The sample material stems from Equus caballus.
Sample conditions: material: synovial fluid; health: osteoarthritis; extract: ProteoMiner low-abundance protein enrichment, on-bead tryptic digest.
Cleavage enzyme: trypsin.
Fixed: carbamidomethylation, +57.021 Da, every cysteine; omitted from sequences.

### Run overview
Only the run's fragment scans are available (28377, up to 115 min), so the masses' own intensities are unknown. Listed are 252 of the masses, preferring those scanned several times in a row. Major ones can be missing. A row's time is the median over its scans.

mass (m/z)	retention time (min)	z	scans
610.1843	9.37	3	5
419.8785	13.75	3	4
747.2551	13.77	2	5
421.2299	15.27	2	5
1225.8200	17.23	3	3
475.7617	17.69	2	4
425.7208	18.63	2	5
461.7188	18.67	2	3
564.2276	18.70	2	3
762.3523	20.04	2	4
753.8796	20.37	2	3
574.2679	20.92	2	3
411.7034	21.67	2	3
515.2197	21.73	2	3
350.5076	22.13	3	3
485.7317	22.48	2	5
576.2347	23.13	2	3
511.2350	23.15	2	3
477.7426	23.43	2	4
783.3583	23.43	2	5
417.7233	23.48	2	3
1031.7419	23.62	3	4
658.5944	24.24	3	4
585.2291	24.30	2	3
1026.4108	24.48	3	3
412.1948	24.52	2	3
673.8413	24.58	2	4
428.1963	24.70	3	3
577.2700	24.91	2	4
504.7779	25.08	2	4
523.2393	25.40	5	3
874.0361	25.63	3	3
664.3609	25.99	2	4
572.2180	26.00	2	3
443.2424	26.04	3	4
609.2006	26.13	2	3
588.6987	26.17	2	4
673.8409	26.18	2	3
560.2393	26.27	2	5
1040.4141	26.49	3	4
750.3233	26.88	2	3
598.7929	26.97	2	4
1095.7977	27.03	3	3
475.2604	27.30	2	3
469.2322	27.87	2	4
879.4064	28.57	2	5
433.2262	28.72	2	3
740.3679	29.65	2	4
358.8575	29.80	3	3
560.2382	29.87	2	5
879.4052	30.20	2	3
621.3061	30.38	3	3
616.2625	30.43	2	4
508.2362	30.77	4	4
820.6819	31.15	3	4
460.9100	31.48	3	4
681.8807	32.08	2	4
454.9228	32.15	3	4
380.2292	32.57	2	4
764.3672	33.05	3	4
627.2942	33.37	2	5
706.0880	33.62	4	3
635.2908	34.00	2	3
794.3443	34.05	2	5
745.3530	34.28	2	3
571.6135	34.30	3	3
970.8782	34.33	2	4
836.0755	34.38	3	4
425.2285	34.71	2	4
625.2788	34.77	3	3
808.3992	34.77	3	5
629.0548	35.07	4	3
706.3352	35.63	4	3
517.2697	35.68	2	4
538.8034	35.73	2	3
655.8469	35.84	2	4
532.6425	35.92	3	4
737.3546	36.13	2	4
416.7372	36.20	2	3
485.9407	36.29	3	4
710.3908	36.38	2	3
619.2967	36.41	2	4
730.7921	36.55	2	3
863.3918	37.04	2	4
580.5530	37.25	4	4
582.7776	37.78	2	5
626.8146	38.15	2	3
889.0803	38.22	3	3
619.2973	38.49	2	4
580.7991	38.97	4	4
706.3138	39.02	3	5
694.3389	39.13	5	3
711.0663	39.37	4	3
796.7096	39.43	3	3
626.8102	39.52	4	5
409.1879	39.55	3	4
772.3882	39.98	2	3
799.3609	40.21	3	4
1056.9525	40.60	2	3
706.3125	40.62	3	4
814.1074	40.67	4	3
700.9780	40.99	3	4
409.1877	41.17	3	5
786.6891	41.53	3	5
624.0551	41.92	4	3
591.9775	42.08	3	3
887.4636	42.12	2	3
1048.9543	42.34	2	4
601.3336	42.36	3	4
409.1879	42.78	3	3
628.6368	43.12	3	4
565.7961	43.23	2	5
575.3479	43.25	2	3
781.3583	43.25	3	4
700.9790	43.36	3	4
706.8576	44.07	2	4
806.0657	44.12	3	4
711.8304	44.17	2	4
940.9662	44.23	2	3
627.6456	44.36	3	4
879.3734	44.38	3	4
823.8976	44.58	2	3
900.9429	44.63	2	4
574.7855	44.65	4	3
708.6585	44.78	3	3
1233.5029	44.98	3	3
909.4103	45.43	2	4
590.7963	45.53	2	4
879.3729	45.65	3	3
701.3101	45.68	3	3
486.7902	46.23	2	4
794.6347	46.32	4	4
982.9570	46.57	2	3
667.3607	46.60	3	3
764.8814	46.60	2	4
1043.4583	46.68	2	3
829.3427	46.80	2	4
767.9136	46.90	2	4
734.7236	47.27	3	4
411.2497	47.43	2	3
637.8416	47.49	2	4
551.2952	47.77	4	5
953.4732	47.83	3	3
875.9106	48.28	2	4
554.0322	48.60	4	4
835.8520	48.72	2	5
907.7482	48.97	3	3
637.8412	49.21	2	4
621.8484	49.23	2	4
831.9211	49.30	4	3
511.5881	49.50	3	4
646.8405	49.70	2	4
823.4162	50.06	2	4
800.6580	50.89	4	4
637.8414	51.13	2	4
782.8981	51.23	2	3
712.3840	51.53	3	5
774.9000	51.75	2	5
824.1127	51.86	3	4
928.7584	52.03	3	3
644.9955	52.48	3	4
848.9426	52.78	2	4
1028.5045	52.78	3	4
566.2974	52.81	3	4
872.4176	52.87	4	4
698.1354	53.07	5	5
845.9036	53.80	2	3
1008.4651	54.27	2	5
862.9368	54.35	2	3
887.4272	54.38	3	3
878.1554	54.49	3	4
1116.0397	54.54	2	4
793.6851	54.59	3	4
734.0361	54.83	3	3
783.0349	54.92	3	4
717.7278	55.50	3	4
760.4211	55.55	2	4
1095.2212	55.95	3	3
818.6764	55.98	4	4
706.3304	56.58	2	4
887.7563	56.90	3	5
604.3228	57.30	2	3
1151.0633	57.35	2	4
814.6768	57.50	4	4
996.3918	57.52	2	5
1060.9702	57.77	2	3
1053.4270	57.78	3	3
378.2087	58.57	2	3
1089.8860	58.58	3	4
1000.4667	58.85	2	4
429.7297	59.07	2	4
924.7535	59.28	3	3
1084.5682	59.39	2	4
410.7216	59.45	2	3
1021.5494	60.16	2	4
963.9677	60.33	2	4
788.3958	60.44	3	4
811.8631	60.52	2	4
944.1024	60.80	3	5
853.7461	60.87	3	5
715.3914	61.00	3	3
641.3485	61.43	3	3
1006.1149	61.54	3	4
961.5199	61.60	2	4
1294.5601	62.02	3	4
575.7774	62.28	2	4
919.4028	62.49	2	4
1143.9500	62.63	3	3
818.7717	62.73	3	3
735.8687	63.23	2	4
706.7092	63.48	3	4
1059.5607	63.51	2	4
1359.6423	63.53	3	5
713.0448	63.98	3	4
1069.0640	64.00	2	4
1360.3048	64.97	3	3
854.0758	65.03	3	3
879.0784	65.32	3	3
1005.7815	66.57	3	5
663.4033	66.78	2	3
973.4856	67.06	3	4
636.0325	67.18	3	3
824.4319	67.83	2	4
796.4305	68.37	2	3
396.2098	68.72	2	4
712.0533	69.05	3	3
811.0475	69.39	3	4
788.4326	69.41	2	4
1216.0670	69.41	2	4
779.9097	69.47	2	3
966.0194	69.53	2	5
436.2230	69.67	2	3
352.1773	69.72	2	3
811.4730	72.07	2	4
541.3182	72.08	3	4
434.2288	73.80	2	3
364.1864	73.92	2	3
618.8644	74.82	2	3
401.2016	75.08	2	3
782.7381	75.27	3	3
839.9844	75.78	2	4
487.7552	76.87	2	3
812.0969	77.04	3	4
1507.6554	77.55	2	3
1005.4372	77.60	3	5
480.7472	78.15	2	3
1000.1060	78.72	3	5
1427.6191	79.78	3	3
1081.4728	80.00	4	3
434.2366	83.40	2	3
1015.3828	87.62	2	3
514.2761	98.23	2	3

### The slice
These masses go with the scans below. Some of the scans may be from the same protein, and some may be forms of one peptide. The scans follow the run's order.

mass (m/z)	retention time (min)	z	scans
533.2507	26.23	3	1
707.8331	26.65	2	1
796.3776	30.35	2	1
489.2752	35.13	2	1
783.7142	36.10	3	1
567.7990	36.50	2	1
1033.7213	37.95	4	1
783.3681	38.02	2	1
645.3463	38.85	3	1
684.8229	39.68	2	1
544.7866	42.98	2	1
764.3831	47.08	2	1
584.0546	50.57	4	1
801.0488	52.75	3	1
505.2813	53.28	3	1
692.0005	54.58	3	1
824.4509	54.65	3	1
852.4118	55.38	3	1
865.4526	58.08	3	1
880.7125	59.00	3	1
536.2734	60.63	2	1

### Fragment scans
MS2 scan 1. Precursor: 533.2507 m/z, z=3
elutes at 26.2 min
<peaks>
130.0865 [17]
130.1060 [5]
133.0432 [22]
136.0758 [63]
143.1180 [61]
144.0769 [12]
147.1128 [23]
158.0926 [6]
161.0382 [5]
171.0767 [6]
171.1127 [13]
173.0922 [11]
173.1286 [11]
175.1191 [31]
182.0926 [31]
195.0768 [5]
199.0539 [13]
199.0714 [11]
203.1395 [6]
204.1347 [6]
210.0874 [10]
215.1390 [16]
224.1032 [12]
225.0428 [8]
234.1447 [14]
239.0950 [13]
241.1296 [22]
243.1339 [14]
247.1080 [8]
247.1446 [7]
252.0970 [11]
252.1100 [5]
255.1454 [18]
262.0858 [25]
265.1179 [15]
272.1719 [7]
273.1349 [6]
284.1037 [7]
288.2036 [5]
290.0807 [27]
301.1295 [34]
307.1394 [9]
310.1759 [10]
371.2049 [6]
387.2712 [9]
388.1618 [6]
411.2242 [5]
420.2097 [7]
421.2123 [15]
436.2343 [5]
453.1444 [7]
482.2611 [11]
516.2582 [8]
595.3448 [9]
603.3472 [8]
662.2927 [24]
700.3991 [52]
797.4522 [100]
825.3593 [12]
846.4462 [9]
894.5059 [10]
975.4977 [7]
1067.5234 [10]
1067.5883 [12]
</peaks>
Call: AVCEYEGGHLATYK [almost certain, 99%]
From: Tumor necrosis factor-inducible gene 6 protein (TSG-6, Q29XY3)
Labelled peaks:
- 130.0865: y1-NH3
- 133.0432: Imm-C(cam)
- 136.0758: Imm-Y
- 143.1180: a2
- 147.1128: y1
- 171.1127: b2
- 252.1100: internal GGH
- 310.1759: y2
- 411.2242: y3
- 453.1444: internal CEY
- 482.2611: y4
- 595.3448: y5
- 846.4462: y8
- 975.4977: y9

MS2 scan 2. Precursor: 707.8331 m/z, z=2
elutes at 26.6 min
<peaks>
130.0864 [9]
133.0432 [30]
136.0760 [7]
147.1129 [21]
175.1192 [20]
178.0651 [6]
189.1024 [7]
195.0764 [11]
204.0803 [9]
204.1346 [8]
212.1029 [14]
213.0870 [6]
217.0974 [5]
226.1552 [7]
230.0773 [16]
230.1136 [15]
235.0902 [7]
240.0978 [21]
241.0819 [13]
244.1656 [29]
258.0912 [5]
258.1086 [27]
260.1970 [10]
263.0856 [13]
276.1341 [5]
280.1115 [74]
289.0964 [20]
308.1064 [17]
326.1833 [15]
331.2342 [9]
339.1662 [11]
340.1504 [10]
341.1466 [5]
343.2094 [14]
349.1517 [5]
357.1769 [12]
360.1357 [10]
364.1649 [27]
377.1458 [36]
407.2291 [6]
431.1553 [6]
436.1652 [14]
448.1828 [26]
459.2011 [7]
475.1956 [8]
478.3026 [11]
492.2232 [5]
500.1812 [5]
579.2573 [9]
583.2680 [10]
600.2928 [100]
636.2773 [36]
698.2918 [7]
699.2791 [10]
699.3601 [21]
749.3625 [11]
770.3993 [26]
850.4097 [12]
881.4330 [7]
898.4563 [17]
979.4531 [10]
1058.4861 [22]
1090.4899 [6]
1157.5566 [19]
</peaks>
Call: QEVCQAVPCPAR [almost certain, 99%]
From: ADAM metallopeptidase with thrombospondin type 1 motif 13 (ADAMTS13, A0A9L0SAN3)
Labelled peaks:
- 133.0432: Imm-C(cam)
- 175.1192: y1
- 230.1136: a2
- 240.0978: b2-H2O
- 241.0819: b2-NH3
- 258.0912: internal PC
- 258.1086: b2
- 289.0964: internal CQ
- 326.1833: y3-NH3
- 339.1662: b3-H2O
- 340.1504: b3-NH3
- 343.2094: y3
- 357.1769: b3
- 360.1357: internal CQA
- 459.2011: internal VCQA
- 500.1812: b4-NH3
- 583.2680: y5-NH3
- 600.2928: y5
- 698.2918: b6-H2O
- 699.2791: b6-NH3
- 699.3601: y6
- 770.3993: y7
- 881.4330: y8-NH3
- 898.4563: y8
- 1058.4861: y9
- 1157.5566: y10

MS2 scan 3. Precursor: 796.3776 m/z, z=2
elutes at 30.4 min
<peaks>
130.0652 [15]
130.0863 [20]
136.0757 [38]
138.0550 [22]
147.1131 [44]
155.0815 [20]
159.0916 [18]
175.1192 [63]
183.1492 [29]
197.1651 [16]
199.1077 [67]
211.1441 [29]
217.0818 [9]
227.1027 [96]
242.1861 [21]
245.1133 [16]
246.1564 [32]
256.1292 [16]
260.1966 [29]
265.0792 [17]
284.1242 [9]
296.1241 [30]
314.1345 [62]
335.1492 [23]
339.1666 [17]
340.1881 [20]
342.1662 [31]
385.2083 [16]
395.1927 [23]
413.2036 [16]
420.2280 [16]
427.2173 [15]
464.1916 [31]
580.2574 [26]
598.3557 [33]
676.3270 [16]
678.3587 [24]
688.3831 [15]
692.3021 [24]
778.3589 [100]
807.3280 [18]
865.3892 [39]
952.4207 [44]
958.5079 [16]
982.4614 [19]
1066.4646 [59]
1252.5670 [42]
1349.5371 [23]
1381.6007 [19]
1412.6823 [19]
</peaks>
Call: IPESVNSSPTCCLK [almost certain, 99%]
From: C-C motif chemokine (CCL16, A0A9L0RAR0)
Labelled peaks:
- 130.0863: y1-NH3
- 147.1131: y1
- 183.1492: a2
- 211.1441: b2
- 242.1861: y2-H2O
- 260.1966: y2
- 296.1241: internal PES-H2O
- 314.1345: internal PES
- 340.1881: b3
- 413.2036: internal PESV
- 420.2280: y3
- 427.2173: b4
- 580.2574: y4
- 778.3589: y6
- 865.3892: y7
- 952.4207: y8
- 1066.4646: y9
- 1252.5670: y11
- 1381.6007: y12

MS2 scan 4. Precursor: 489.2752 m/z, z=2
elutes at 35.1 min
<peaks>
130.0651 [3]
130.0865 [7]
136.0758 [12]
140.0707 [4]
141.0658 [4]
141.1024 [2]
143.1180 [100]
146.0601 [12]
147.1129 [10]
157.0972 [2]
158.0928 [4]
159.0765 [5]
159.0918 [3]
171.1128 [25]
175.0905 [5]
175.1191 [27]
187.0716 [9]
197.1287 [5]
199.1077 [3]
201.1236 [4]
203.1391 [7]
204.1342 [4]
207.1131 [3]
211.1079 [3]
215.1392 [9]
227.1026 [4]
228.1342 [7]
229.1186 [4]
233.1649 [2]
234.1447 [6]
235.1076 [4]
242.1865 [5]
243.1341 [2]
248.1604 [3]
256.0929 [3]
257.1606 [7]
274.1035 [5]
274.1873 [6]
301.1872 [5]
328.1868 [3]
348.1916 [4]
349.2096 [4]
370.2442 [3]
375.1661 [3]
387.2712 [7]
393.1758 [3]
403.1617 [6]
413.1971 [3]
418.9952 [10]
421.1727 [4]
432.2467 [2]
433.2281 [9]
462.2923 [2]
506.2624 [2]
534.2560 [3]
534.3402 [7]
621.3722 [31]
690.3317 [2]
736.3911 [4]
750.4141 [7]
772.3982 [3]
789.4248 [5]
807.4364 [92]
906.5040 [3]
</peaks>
Call: AVGESFIVR [almost certain, 99%]
From: ADAM metallopeptidase with thrombospondin type 1 motif 13 (ADAMTS13, A0A9L0SAN3)
Labelled peaks:
- 143.1180: a2
- 157.0972: internal VG
- 158.0928: y1-NH3
- 159.0765: internal GE-CO
- 171.1128: b2
- 175.1191: y1
- 187.0716: internal GE
- 207.1131: internal SF-CO
- 228.1342: b3
- 235.1076: internal SF
- 256.0929: internal GES-H2O
- 257.1606: y2-NH3
- 274.1035: internal GES
- 274.1873: y2
- 348.1916: internal SFI
- 370.2442: y3-NH3
- 387.2712: y3
- 421.1727: internal GESF
- 534.3402: y4
- 621.3722: y5
- 750.4141: y6
- 789.4248: y7-H2O
- 807.4364: y7
- 906.5040: y8

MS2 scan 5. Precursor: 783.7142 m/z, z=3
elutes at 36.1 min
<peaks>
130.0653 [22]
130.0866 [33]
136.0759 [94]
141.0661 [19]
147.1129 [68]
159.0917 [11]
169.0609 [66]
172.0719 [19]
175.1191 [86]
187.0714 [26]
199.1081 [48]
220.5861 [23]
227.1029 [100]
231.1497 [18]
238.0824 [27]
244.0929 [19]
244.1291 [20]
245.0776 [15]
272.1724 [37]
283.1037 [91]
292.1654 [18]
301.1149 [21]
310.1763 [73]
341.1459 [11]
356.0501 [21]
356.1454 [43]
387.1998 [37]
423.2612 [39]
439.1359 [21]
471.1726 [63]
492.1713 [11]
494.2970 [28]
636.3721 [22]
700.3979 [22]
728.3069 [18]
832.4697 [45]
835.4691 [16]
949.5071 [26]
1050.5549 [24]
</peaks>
Call: EGNPEEDLTADKTNAQAAALYK [highly likely, 90%]
From: Macrophage-capping protein (CAPG, A0A3Q2H7R9)
Labelled peaks:
- 130.0866: y1-NH3
- 136.0759: Imm-Y
- 147.1129: y1
- 169.0609: b2-H2O
- 172.0719: internal GN
- 187.0714: b2
- 199.1081: internal PE-CO
- 227.1029: internal PE
- 244.1291: internal DK
- 245.0776: internal ED
- 283.1037: b3-H2O
- 292.1654: y2-H2O
- 301.1149: b3
- 310.1763: y2
- 341.1459: internal NPE
- 356.1454: internal PEE
- 423.2612: y3
- 471.1726: internal PEED
- 494.2970: y4
- 636.3721: y6
- 835.4691: y8
- 949.5071: y9
- 1050.5549: y10

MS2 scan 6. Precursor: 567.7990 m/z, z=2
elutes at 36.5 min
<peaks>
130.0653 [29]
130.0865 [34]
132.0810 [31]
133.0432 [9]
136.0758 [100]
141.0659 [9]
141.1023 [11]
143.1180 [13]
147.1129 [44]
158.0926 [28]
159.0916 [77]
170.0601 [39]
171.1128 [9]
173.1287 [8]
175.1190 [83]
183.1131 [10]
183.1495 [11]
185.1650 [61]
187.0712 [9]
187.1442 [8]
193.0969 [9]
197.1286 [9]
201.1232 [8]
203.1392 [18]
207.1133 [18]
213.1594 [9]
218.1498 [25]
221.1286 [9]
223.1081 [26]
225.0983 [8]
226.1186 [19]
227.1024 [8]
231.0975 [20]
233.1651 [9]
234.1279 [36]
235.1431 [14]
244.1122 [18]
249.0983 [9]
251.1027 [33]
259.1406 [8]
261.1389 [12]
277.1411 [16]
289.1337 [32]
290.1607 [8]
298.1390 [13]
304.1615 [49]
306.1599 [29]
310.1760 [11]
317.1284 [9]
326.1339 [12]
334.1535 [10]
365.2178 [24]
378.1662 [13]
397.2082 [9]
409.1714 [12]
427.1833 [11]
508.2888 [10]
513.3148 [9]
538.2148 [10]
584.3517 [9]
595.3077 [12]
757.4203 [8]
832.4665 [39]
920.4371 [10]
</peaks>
Call: none found

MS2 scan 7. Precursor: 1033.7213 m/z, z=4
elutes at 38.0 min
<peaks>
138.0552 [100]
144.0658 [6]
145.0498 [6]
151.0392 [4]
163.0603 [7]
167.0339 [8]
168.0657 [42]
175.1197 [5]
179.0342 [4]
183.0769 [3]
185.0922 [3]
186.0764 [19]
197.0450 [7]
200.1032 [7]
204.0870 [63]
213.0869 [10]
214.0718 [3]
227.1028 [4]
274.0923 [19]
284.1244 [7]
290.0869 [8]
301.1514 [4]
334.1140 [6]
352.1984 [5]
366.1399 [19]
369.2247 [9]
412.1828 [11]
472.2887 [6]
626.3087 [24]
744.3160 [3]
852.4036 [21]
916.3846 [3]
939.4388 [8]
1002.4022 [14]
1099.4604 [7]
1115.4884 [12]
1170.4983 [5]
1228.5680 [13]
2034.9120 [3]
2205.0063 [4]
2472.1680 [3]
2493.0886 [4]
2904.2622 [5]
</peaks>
Call: AQGEDKDEEILPDAQCQGLPRPEQQEACSPEPCPPR [highly likely, 90%]
From: ADAM metallopeptidase with thrombospondin type 1 motif 13 (ADAMTS13, A0A9L0SAN3)
Labelled peaks:
- 175.1197: y1
- 183.0769: b2-NH3
- 200.1032: b2
- 284.1244: internal PDA
- 352.1984: y3-NH3
- 369.2247: y3
- 412.1828: internal PDAQ
- 626.3087: y5
- 744.3160: b7
- 852.4036: y7
- 939.4388: y8
- 1002.4022: b9
- 1099.4604: y9
- 1115.4884: b10
- 1170.4983: y10
- 1228.5680: b11
- 2034.9120: y17
- 2205.0063: y19
- 2493.0886: y21
- 2904.2622: y25

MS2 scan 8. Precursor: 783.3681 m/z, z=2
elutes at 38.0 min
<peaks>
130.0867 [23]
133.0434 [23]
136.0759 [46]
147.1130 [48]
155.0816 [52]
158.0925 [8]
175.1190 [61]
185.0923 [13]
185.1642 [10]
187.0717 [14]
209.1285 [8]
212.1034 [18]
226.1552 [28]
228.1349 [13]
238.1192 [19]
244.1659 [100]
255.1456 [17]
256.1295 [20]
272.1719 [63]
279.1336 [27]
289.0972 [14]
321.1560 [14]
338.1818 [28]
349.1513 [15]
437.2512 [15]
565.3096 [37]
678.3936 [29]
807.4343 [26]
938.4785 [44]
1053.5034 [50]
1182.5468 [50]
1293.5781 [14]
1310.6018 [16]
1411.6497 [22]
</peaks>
Call: GPTQEDMEIQVYR [almost certain, 99%]
From: ADAM metallopeptidase with thrombospondin type 1 motif 13 (ADAMTS13, A0A9L0SAN3)
Labelled peaks:
- 136.0759: Imm-Y
- 155.0816: b2
- 158.0925: y1-NH3
- 175.1190: y1
- 228.1349: a3
- 238.1192: b3-H2O
- 256.1295: b3
- 321.1560: y2-NH3
- 338.1818: y2
- 437.2512: y3
- 565.3096: y4
- 678.3936: y5
- 807.4343: y6
- 938.4785: y7
- 1053.5034: y8
- 1182.5468: y9
- 1293.5781: y10-NH3
- 1310.6018: y10
- 1411.6497: y11

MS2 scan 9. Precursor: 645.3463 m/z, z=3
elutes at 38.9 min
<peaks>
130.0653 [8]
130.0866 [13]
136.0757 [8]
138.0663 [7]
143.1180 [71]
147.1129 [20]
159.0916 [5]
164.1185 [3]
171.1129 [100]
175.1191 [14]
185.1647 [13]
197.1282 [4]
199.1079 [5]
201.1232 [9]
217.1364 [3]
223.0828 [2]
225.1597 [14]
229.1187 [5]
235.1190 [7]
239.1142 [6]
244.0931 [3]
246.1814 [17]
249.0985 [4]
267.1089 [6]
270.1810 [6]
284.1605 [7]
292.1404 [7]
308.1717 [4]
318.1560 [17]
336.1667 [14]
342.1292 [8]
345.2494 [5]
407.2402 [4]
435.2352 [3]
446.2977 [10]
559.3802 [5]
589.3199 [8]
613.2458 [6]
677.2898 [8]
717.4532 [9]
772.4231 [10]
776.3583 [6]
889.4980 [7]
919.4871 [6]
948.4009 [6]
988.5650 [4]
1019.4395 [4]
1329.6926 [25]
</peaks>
Call: VAVPTHPEDVGDASLTVVK [almost certain, 99%]
From: Versican core protein (VCAN, A0A5F5PVK6)
Labelled peaks:
- 130.0866: y1-NH3
- 143.1180: a2
- 147.1129: y1
- 171.1129: b2
- 197.1282: internal VP
- 199.1079: internal PT
- 201.1232: internal SL
- 235.1190: internal HP
- 239.1142: internal TH
- 244.0931: internal GDA
- 246.1814: y2
- 270.1810: b3
- 318.1560: internal PTH-H2O
- 336.1667: internal PTH
- 342.1292: internal PED
- 345.2494: y3
- 435.2352: internal VPTH
- 446.2977: y4
- 559.3802: y5
- 613.2458: internal PEDVGD
- 677.2898: internal PTHPED
- 717.4532: y7
- 889.4980: y9
- 988.5650: y10
- 1329.6926: y13

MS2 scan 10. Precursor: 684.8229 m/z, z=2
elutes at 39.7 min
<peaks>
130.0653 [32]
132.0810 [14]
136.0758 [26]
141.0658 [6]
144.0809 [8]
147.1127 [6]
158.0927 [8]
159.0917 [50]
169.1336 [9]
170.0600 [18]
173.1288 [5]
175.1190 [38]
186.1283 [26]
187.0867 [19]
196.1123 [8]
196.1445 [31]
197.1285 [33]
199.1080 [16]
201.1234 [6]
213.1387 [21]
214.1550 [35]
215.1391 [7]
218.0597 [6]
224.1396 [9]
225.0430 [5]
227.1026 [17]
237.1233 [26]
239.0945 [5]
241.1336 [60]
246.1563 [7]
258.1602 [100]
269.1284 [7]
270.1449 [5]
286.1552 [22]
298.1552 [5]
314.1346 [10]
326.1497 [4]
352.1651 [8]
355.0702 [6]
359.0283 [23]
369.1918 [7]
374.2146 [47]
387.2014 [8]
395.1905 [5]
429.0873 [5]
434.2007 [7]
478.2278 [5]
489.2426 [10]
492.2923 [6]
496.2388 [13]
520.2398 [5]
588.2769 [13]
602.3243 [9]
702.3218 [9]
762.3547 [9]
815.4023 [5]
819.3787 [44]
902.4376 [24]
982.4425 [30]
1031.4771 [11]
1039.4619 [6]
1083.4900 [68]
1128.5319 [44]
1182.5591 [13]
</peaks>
Call: WVTYGCLDQAR [almost certain, 99%]
From: ADAM metallopeptidase with thrombospondin type 1 motif 13 (ADAMTS13, A0A9L0SAN3)
Labelled peaks:
- 136.0758: Imm-Y
- 158.0927: y1-NH3
- 159.0917: Imm-W
- 173.1288: internal VT-CO
- 175.1190: y1
- 201.1234: internal VT
- 218.0597: internal GC
- 246.1563: y2
- 258.1602: a2
- 286.1552: b2
- 369.1918: b3-H2O
- 374.2146: y3
- 387.2014: b3
- 489.2426: y4
- 602.3243: y5
- 762.3547: y6
- 819.3787: y7
- 982.4425: y8
- 1083.4900: y9
- 1182.5591: y10
Probable second peptide in the scan: QLPESLNSYYR, charge 2, m/z 685.34; its peaks: y4 588.2769, y5 702.3218, y6 815.4023, y7 902.4376, y8 1031.4771, y9 1128.5319

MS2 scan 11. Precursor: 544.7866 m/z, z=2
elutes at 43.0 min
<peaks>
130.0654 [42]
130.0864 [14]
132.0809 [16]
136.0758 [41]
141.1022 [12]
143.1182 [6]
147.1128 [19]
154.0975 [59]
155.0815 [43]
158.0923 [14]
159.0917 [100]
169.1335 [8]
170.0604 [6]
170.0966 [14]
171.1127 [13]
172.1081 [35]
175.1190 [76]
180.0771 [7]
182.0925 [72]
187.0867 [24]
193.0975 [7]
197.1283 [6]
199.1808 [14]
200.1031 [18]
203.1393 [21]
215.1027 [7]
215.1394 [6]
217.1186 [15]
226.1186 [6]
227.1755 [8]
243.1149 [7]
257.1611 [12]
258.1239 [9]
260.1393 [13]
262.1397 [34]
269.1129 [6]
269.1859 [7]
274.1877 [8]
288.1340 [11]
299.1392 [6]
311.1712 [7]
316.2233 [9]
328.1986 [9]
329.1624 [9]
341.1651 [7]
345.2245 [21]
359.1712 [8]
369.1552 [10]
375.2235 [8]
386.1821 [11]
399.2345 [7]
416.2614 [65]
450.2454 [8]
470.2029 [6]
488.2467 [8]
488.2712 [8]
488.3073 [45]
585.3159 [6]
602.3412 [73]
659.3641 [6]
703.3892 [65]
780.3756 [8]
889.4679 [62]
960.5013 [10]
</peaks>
Call: QAWTWAAVR [almost certain, 99%]
From: ADAM metallopeptidase with thrombospondin type 1 motif 13 (ADAMTS13, A0A9L0SAN3)
Labelled peaks:
- 143.1182: internal AV-CO
- 158.0923: y1-NH3
- 159.0917: Imm-W
- 171.1127: internal AV
- 172.1081: a2
- 175.1190: y1
- 182.0925: b2-H2O
- 200.1031: b2
- 257.1611: y2-NH3
- 258.1239: internal AW
- 260.1393: internal WT-CO
- 274.1877: y2
- 288.1340: internal WT
- 328.1986: y3-NH3
- 329.1624: internal WAA
- 345.2245: y3
- 359.1712: internal AWT
- 369.1552: b3-NH3
- 386.1821: b3
- 399.2345: y4-NH3
- 416.2614: y4
- 470.2029: b4-NH3
- 585.3159: y5-NH3
- 602.3412: y5
- 703.3892: y6
- 889.4679: y7
- 960.5013: y8

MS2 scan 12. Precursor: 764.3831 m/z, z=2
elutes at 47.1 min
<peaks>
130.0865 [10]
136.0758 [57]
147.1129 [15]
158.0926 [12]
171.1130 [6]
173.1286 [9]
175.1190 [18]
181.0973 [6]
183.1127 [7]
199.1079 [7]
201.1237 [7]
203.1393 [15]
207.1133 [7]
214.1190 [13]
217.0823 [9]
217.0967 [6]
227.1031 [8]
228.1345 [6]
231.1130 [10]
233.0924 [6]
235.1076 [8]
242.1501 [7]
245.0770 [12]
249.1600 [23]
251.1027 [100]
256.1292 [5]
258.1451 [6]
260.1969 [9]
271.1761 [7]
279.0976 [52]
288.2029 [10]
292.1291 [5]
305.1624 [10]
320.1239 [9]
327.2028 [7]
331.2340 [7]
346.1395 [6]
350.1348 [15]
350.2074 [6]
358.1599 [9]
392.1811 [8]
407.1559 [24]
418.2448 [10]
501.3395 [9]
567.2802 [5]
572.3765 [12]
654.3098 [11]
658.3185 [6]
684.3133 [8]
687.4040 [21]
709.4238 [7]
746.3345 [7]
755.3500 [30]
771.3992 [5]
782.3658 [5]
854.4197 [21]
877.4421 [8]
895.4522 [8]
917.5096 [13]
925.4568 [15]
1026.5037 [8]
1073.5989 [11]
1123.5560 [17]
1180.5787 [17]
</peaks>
Call: VTFGPTAVACTFTR [almost certain, 99%]
From: ADAM metallopeptidase with thrombospondin type 1 motif 13 (ADAMTS13, A0A9L0SAN3)
Labelled peaks:
- 158.0926: y1-NH3
- 173.1286: a2
- 175.1190: y1
- 183.1127: b2-H2O
- 201.1237: b2
- 242.1501: internal AVA
- 256.1292: internal GPT
- 684.3133: y5
- 755.3500: y6
- 854.4197: y7
- 925.4568: y8
- 1026.5037: y9
- 1123.5560: y10
- 1180.5787: y11
Probable second peptide in the scan: LYDELLQSYQEK, charge 2, m/z 764.88; its peaks: y1 147.1129, b3 392.1811, y4 567.2802, y5 654.3098, y6 782.3658, y7 895.4522

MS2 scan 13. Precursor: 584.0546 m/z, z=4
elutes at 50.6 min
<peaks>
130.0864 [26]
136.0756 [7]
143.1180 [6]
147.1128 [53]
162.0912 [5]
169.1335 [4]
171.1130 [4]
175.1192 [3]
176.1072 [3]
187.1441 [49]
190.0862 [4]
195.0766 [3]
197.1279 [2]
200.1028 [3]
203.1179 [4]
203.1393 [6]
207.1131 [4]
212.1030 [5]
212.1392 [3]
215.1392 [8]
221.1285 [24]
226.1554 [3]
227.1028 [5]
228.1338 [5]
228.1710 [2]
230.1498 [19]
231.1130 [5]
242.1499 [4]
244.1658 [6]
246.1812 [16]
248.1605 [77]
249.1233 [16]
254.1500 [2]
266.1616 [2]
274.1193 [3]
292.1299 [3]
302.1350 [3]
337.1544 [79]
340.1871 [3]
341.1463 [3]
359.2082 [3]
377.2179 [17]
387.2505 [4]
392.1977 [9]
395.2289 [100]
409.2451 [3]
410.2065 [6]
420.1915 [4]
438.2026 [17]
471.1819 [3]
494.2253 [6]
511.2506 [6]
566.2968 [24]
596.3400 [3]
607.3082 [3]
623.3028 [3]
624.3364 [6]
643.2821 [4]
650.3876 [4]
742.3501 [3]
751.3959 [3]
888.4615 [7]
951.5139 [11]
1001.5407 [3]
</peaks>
Call: NPELGLAQGSFAFIHKDFDVK [almost certain, 99%]
From: Serpin family A member 10 (SERPINA10, A0A5F5Q4D2)
Labelled peaks:
- 130.0864: y1-NH3
- 147.1128: y1
- 195.0766: b2-NH3
- 212.1030: b2
- 228.1710: y2-H2O
- 242.1499: internal GLA
- 246.1812: y2
- 274.1193: internal GSF-H2O
- 292.1299: internal GSF
- 340.1871: internal PEL
- 341.1463: b3
- 494.2253: b5-NH3
- 511.2506: b5
- 566.2968: y9-NH3^2
- 596.3400: a6
- 607.3082: b6-NH3
- 623.3028: y5
- 624.3364: b6
- 751.3959: y6
- 888.4615: y7
- 1001.5407: y8

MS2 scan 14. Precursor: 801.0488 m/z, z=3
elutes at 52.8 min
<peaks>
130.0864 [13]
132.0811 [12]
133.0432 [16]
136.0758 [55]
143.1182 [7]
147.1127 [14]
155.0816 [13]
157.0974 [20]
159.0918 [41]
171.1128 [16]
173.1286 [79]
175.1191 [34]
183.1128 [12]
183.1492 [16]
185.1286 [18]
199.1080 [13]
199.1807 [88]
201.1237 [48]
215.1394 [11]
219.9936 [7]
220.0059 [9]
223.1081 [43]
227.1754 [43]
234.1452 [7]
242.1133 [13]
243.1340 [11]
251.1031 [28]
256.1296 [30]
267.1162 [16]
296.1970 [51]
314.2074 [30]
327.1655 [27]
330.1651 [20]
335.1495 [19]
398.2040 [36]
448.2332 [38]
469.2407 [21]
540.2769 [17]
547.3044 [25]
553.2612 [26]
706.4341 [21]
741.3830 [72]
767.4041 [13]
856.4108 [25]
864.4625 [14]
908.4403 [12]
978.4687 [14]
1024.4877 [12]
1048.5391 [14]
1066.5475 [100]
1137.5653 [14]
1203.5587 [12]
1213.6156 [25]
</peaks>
Call: LLSIEADDNGCFPLDGHVLCR [almost certain, 99%]
From: Zyxin (ZYX, F7DZB2)
Labelled peaks:
- 133.0432: Imm-C(cam)
- 173.1286: internal LS-CO
- 175.1191: y1
- 183.1128: internal LS-H2O
- 199.1807: a2
- 201.1237: internal LS
- 215.1394: internal IE-CO
- 227.1754: b2
- 243.1340: internal IE
- 296.1970: b3-H2O
- 314.2074: b3
- 330.1651: internal SIE
- 335.1495: y2
- 448.2332: y3
- 547.3044: y4
- 741.3830: y6
- 856.4108: y7
- 1048.5391: y9-H2O
- 1066.5475: y9
- 1213.6156: y10

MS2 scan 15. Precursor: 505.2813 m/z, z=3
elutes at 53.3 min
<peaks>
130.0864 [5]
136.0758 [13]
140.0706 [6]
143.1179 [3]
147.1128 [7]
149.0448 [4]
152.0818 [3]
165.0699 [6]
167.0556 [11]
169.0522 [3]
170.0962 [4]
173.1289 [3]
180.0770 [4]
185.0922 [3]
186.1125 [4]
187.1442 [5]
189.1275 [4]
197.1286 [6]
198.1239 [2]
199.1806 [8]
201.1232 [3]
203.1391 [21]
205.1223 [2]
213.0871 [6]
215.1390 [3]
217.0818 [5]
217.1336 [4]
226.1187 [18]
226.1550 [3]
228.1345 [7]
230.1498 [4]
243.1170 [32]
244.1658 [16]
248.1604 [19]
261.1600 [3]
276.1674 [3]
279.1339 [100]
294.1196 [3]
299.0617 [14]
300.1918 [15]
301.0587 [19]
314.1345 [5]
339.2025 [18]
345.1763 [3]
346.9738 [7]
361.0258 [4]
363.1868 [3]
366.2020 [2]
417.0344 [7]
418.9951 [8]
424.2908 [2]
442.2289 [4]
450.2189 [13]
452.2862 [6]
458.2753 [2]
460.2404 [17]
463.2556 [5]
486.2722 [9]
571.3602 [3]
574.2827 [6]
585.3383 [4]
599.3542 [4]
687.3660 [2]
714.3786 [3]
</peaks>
Call: IPQLFVEINPDTK [almost certain, 99%]
From: Serpin family A member 10 (SERPINA10, A0A5F5Q4D2)
Labelled peaks:
- 130.0864: y1-NH3
- 147.1128: y1
- 230.1498: y2-H2O
- 248.1604: y2
- 279.1339: y5-NH3^2
- 314.1345: internal PDT
- 339.2025: b3
- 345.1763: y3-H2O
- 363.1868: y3
- 424.2908: a4
- 442.2289: y4-H2O
- 452.2862: b4
- 460.2404: y4
- 486.2722: internal PQLF
- 571.3602: a5
- 574.2827: y5
- 585.3383: internal PQLFV
- 599.3542: b5
- 687.3660: y6
- 714.3786: internal PQLFVE

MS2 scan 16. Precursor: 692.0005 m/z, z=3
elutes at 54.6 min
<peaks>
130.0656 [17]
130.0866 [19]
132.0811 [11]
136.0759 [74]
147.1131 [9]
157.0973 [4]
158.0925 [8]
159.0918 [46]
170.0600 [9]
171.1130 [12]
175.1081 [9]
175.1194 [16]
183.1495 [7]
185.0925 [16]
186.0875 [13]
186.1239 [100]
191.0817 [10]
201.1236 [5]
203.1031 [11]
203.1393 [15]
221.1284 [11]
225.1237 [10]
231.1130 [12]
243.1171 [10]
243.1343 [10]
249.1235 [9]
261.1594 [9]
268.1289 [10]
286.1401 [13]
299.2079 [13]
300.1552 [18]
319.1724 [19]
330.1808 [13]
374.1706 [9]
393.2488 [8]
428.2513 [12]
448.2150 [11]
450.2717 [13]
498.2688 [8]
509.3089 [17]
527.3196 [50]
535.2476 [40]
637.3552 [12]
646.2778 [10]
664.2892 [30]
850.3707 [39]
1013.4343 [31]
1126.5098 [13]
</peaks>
Call: TTTFLGQQALYWESEGSR [almost certain, 99%]
From: ADAM metallopeptidase with thrombospondin type 1 motif 13 (ADAMTS13, A0A9L0SAN3)
Labelled peaks:
- 136.0759: Imm-Y
- 158.0925: y1-NH3
- 159.0918: Imm-W
- 171.1130: internal LG
- 175.1081: a2
- 175.1194: y1
- 185.0925: b2-H2O
- 186.0875: internal GQ
- 203.1031: b2
- 221.1284: internal TF-CO
- 231.1130: internal TF-H2O
- 249.1235: internal TF
- 261.1594: internal FL
- 268.1289: y5^2
- 286.1401: b3-H2O
- 319.1724: y3
- 448.2150: y4
- 535.2476: y5
- 646.2778: y6-H2O
- 664.2892: y6
- 850.3707: y7
- 1013.4343: y8
- 1126.5098: y9

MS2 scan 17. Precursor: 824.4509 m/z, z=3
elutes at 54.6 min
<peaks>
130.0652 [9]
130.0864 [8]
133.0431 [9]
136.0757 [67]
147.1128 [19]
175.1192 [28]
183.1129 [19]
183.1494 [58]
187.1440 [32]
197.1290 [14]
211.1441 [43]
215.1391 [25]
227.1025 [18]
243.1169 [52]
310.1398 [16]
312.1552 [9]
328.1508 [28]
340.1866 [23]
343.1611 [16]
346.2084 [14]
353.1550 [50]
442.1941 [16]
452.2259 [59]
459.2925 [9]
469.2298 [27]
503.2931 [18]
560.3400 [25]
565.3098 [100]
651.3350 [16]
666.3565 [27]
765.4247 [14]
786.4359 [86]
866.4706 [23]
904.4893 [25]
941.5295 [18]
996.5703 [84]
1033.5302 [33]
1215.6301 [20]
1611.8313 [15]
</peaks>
Call: SQHVIPLEEVTLEPLPETLQAK [almost certain, 99%]
From: Pleckstrin homology domain-containing family F member 1 (PLEKHF1, A0A3Q2LSN2)
Labelled peaks:
- 130.0864: y1-NH3
- 147.1128: y1
- 183.1494: internal IP-CO
- 187.1440: internal TL-CO
- 197.1290: internal TL-H2O
- 211.1441: internal IP
- 215.1391: internal TL
- 227.1025: internal EP
- 310.1398: internal PET-H2O
- 328.1508: internal PET
- 340.1866: internal PLE
- 346.2084: y3
- 353.1550: b3
- 452.2259: b4
- 459.2925: y4
- 469.2298: internal PLEE
- 560.3400: y5
- 565.3098: b5
- 786.4359: y7
- 904.4893: b8
- 996.5703: y9
- 1033.5302: b9
- 1215.6301: b11-H2O

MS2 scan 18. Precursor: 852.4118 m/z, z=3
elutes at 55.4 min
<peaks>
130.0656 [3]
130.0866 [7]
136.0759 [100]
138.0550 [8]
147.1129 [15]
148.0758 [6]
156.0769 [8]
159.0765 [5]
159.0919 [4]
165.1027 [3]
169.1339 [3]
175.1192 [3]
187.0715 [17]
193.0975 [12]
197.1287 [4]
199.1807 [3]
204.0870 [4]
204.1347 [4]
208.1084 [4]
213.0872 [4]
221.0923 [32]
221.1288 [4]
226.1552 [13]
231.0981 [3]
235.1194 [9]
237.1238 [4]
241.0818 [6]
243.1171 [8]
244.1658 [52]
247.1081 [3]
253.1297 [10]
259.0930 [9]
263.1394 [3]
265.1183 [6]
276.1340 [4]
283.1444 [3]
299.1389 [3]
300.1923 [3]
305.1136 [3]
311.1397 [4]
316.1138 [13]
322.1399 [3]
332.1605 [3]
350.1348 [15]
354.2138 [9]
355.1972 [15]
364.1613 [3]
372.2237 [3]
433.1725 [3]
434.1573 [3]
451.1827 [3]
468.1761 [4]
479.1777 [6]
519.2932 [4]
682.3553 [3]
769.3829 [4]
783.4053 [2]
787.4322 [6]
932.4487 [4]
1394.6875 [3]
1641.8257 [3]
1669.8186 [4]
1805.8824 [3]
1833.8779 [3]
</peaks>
Call: YGEEYGELTRPDITFTYFQPK at M+1 [highly likely, 90%]
From: ADAM metallopeptidase with thrombospondin type 1 motif 13 (ADAMTS13, A0A9L0SAN3)
Labelled peaks:
- 130.0866: y1-NH3
- 136.0759: Imm-Y
- 147.1129: y1
- 159.0765: internal GE-CO
- 187.0715: internal GE
- 193.0975: a2
- 213.0872: internal PD
- 221.0923: b2
- 226.1552: y2-H2O
- 231.0981: internal EE-CO
- 237.1238: internal TY-CO
- 241.0818: internal EE-H2O
- 244.1658: y2
- 247.1081: internal TY-H2O
- 259.0930: internal EE
- 265.1183: internal TY
- 276.1340: internal FQ
- 283.1444: internal YF-CO
- 311.1397: internal YF
- 316.1138: internal GEE
- 322.1399: a3
- 350.1348: b3
- 354.2138: y3-H2O
- 355.1972: y3-NH3
- 372.2237: y3
- 451.1827: a4
- 479.1777: b4
- 519.2932: y4
- 682.3553: y5
- 783.4053: y6

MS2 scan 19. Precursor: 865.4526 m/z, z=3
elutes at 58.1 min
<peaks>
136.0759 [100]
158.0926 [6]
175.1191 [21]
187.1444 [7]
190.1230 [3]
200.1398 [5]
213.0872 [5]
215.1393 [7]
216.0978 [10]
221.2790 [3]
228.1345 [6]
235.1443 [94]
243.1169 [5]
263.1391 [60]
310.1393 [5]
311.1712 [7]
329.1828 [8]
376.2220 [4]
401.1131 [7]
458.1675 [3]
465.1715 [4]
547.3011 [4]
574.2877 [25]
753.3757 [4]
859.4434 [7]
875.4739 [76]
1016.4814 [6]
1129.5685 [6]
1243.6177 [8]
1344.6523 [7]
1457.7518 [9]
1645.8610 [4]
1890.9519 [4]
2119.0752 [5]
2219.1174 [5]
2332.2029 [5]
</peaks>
Call: YVLTNLNMGSELLRDPSLGAQFR [highly likely, 90%]
From: ADAM metallopeptidase with thrombospondin type 1 motif 13 (ADAMTS13, A0A9L0SAN3)
Labelled peaks:
- 136.0759: Imm-Y
- 158.0926: y1-NH3
- 175.1191: y1
- 187.1444: internal LT-CO
- 200.1398: internal NL-CO
- 213.0872: internal DP
- 215.1393: internal LT
- 216.0978: internal TN
- 228.1345: internal NL
- 235.1443: a2
- 263.1391: b2
- 311.1712: internal LTN-H2O
- 329.1828: internal LTN
- 376.2220: b3
- 574.2877: b5-NH3
- 859.4434: parent-H2O^3
- 875.4739: y8
- 1129.5685: y10-NH3
- 1645.8610: y15
- 1890.9519: y17
- 2219.1174: y20
- 2332.2029: y21

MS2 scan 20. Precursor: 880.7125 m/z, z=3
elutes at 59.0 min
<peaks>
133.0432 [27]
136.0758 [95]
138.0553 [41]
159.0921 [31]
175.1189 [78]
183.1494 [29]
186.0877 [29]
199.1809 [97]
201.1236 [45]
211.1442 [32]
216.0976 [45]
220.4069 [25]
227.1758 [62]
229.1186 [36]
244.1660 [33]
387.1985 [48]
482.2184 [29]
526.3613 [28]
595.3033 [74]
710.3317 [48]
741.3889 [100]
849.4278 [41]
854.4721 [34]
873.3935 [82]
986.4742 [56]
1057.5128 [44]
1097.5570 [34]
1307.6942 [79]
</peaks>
Call: VENTDETYCIDNEALYDICFR [highly likely, 90%]
From: Tubulin beta chain (TUBB, A0A3Q2HLJ4)
Labelled peaks:
- 133.0432: Imm-C(cam)
- 136.0758: Imm-Y
- 175.1189: y1
- 201.1236: a2
- 216.0976: internal NT
- 229.1186: b2
- 482.2184: y3
- 595.3033: y4
- 710.3317: y5
- 873.3935: y6
- 986.4742: y7
- 1057.5128: y8

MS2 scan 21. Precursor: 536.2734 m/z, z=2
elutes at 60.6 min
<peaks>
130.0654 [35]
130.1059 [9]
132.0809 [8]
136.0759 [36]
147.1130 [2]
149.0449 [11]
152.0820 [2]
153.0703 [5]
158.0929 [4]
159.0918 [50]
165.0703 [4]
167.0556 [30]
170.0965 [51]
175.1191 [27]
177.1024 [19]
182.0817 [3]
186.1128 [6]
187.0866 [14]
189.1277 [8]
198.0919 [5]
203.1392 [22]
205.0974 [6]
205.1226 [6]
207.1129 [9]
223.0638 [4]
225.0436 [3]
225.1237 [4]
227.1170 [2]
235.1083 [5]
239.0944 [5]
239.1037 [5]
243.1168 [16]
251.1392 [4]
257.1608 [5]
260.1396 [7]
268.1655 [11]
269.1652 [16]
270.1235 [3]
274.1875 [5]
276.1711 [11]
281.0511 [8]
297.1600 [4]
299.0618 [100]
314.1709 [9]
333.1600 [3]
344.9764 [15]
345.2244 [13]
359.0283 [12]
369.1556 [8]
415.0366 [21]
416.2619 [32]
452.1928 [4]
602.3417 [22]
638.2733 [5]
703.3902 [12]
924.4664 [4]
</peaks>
Against scan 11, the neutral mass is about 17.03 Da lighter. Shared peaks include that scan's y1, y2, y3, y4, y5 and y6. Moved by the same mass: scan 11's b3 to 369.1556.
Call: (pyro)-QAWTWAAVR [almost certain, 99%]
From: ADAM metallopeptidase with thrombospondin type 1 motif 13 (ADAMTS13, A0A9L0SAN3)
Labelled peaks:
- 158.0929: y1-NH3
- 159.0918: Imm-W
- 175.1191: y1
- 257.1608: y2-NH3
- 274.1875: y2
- 345.2244: y3
- 369.1556: b3
- 416.2619: y4
- 452.1928: b4-H2O
- 602.3417: y5
- 638.2733: b5-H2O
- 703.3902: y6

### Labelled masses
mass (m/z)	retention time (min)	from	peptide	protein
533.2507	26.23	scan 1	AVCEYEGGHLATYK	TSG-6
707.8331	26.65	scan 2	QEVCQAVPCPAR	ADAMTS13
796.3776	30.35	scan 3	IPESVNSSPTCCLK	CCL16
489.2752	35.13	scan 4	AVGESFIVR	ADAMTS13
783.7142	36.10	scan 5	EGNPEEDLTADKTNAQAAALYK	CAPG
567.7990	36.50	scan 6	not assigned	-
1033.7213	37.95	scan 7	AQGEDKDEEILPDAQCQGLPRPEQQEACSPEPCPPR	ADAMTS13
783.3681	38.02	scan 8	GPTQEDMEIQVYR	ADAMTS13
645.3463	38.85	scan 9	VAVPTHPEDVGDASLTVVK	VCAN
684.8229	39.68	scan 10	WVTYGCLDQAR	ADAMTS13
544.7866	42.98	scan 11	QAWTWAAVR	ADAMTS13
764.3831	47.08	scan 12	VTFGPTAVACTFTR	ADAMTS13
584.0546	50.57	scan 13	NPELGLAQGSFAFIHKDFDVK	SERPINA10
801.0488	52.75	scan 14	LLSIEADDNGCFPLDGHVLCR	ZYX
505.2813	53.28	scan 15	IPQLFVEINPDTK	SERPINA10
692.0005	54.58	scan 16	TTTFLGQQALYWESEGSR	ADAMTS13
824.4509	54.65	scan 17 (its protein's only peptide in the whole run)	SQHVIPLEEVTLEPLPETLQAK	PLEKHF1 (rests on one peptide)
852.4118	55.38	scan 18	YGEEYGELTRPDITFTYFQPK at M+1	ADAMTS13
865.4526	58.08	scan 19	YVLTNLNMGSELLRDPSLGAQFR	ADAMTS13
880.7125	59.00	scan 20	VENTDETYCIDNEALYDICFR	TUBB
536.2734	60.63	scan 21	(pyro)-QAWTWAAVR	ADAMTS13

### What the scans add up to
- Scans 2, 4, 7, 8, 10, 11, 12, 16, 18, 19 and 21: 10 peptides of ADAM metallopeptidase with thrombospondin type 1 motif 13 (ADAMTS13, A0A9L0SAN3). These scans cover residues 238-260, 449-462, 625-633, 783-795, 797-817, 820-828, 841-851, 1076-1087, 1173-1208 and 1558-1575 of its 1610 residues.
- Scans 13 and 15: 2 peptides of Serpin family A member 10 (SERPINA10, A0A5F5Q4D2). These scans cover residues 187-207 and 249-261 of its 476 residues.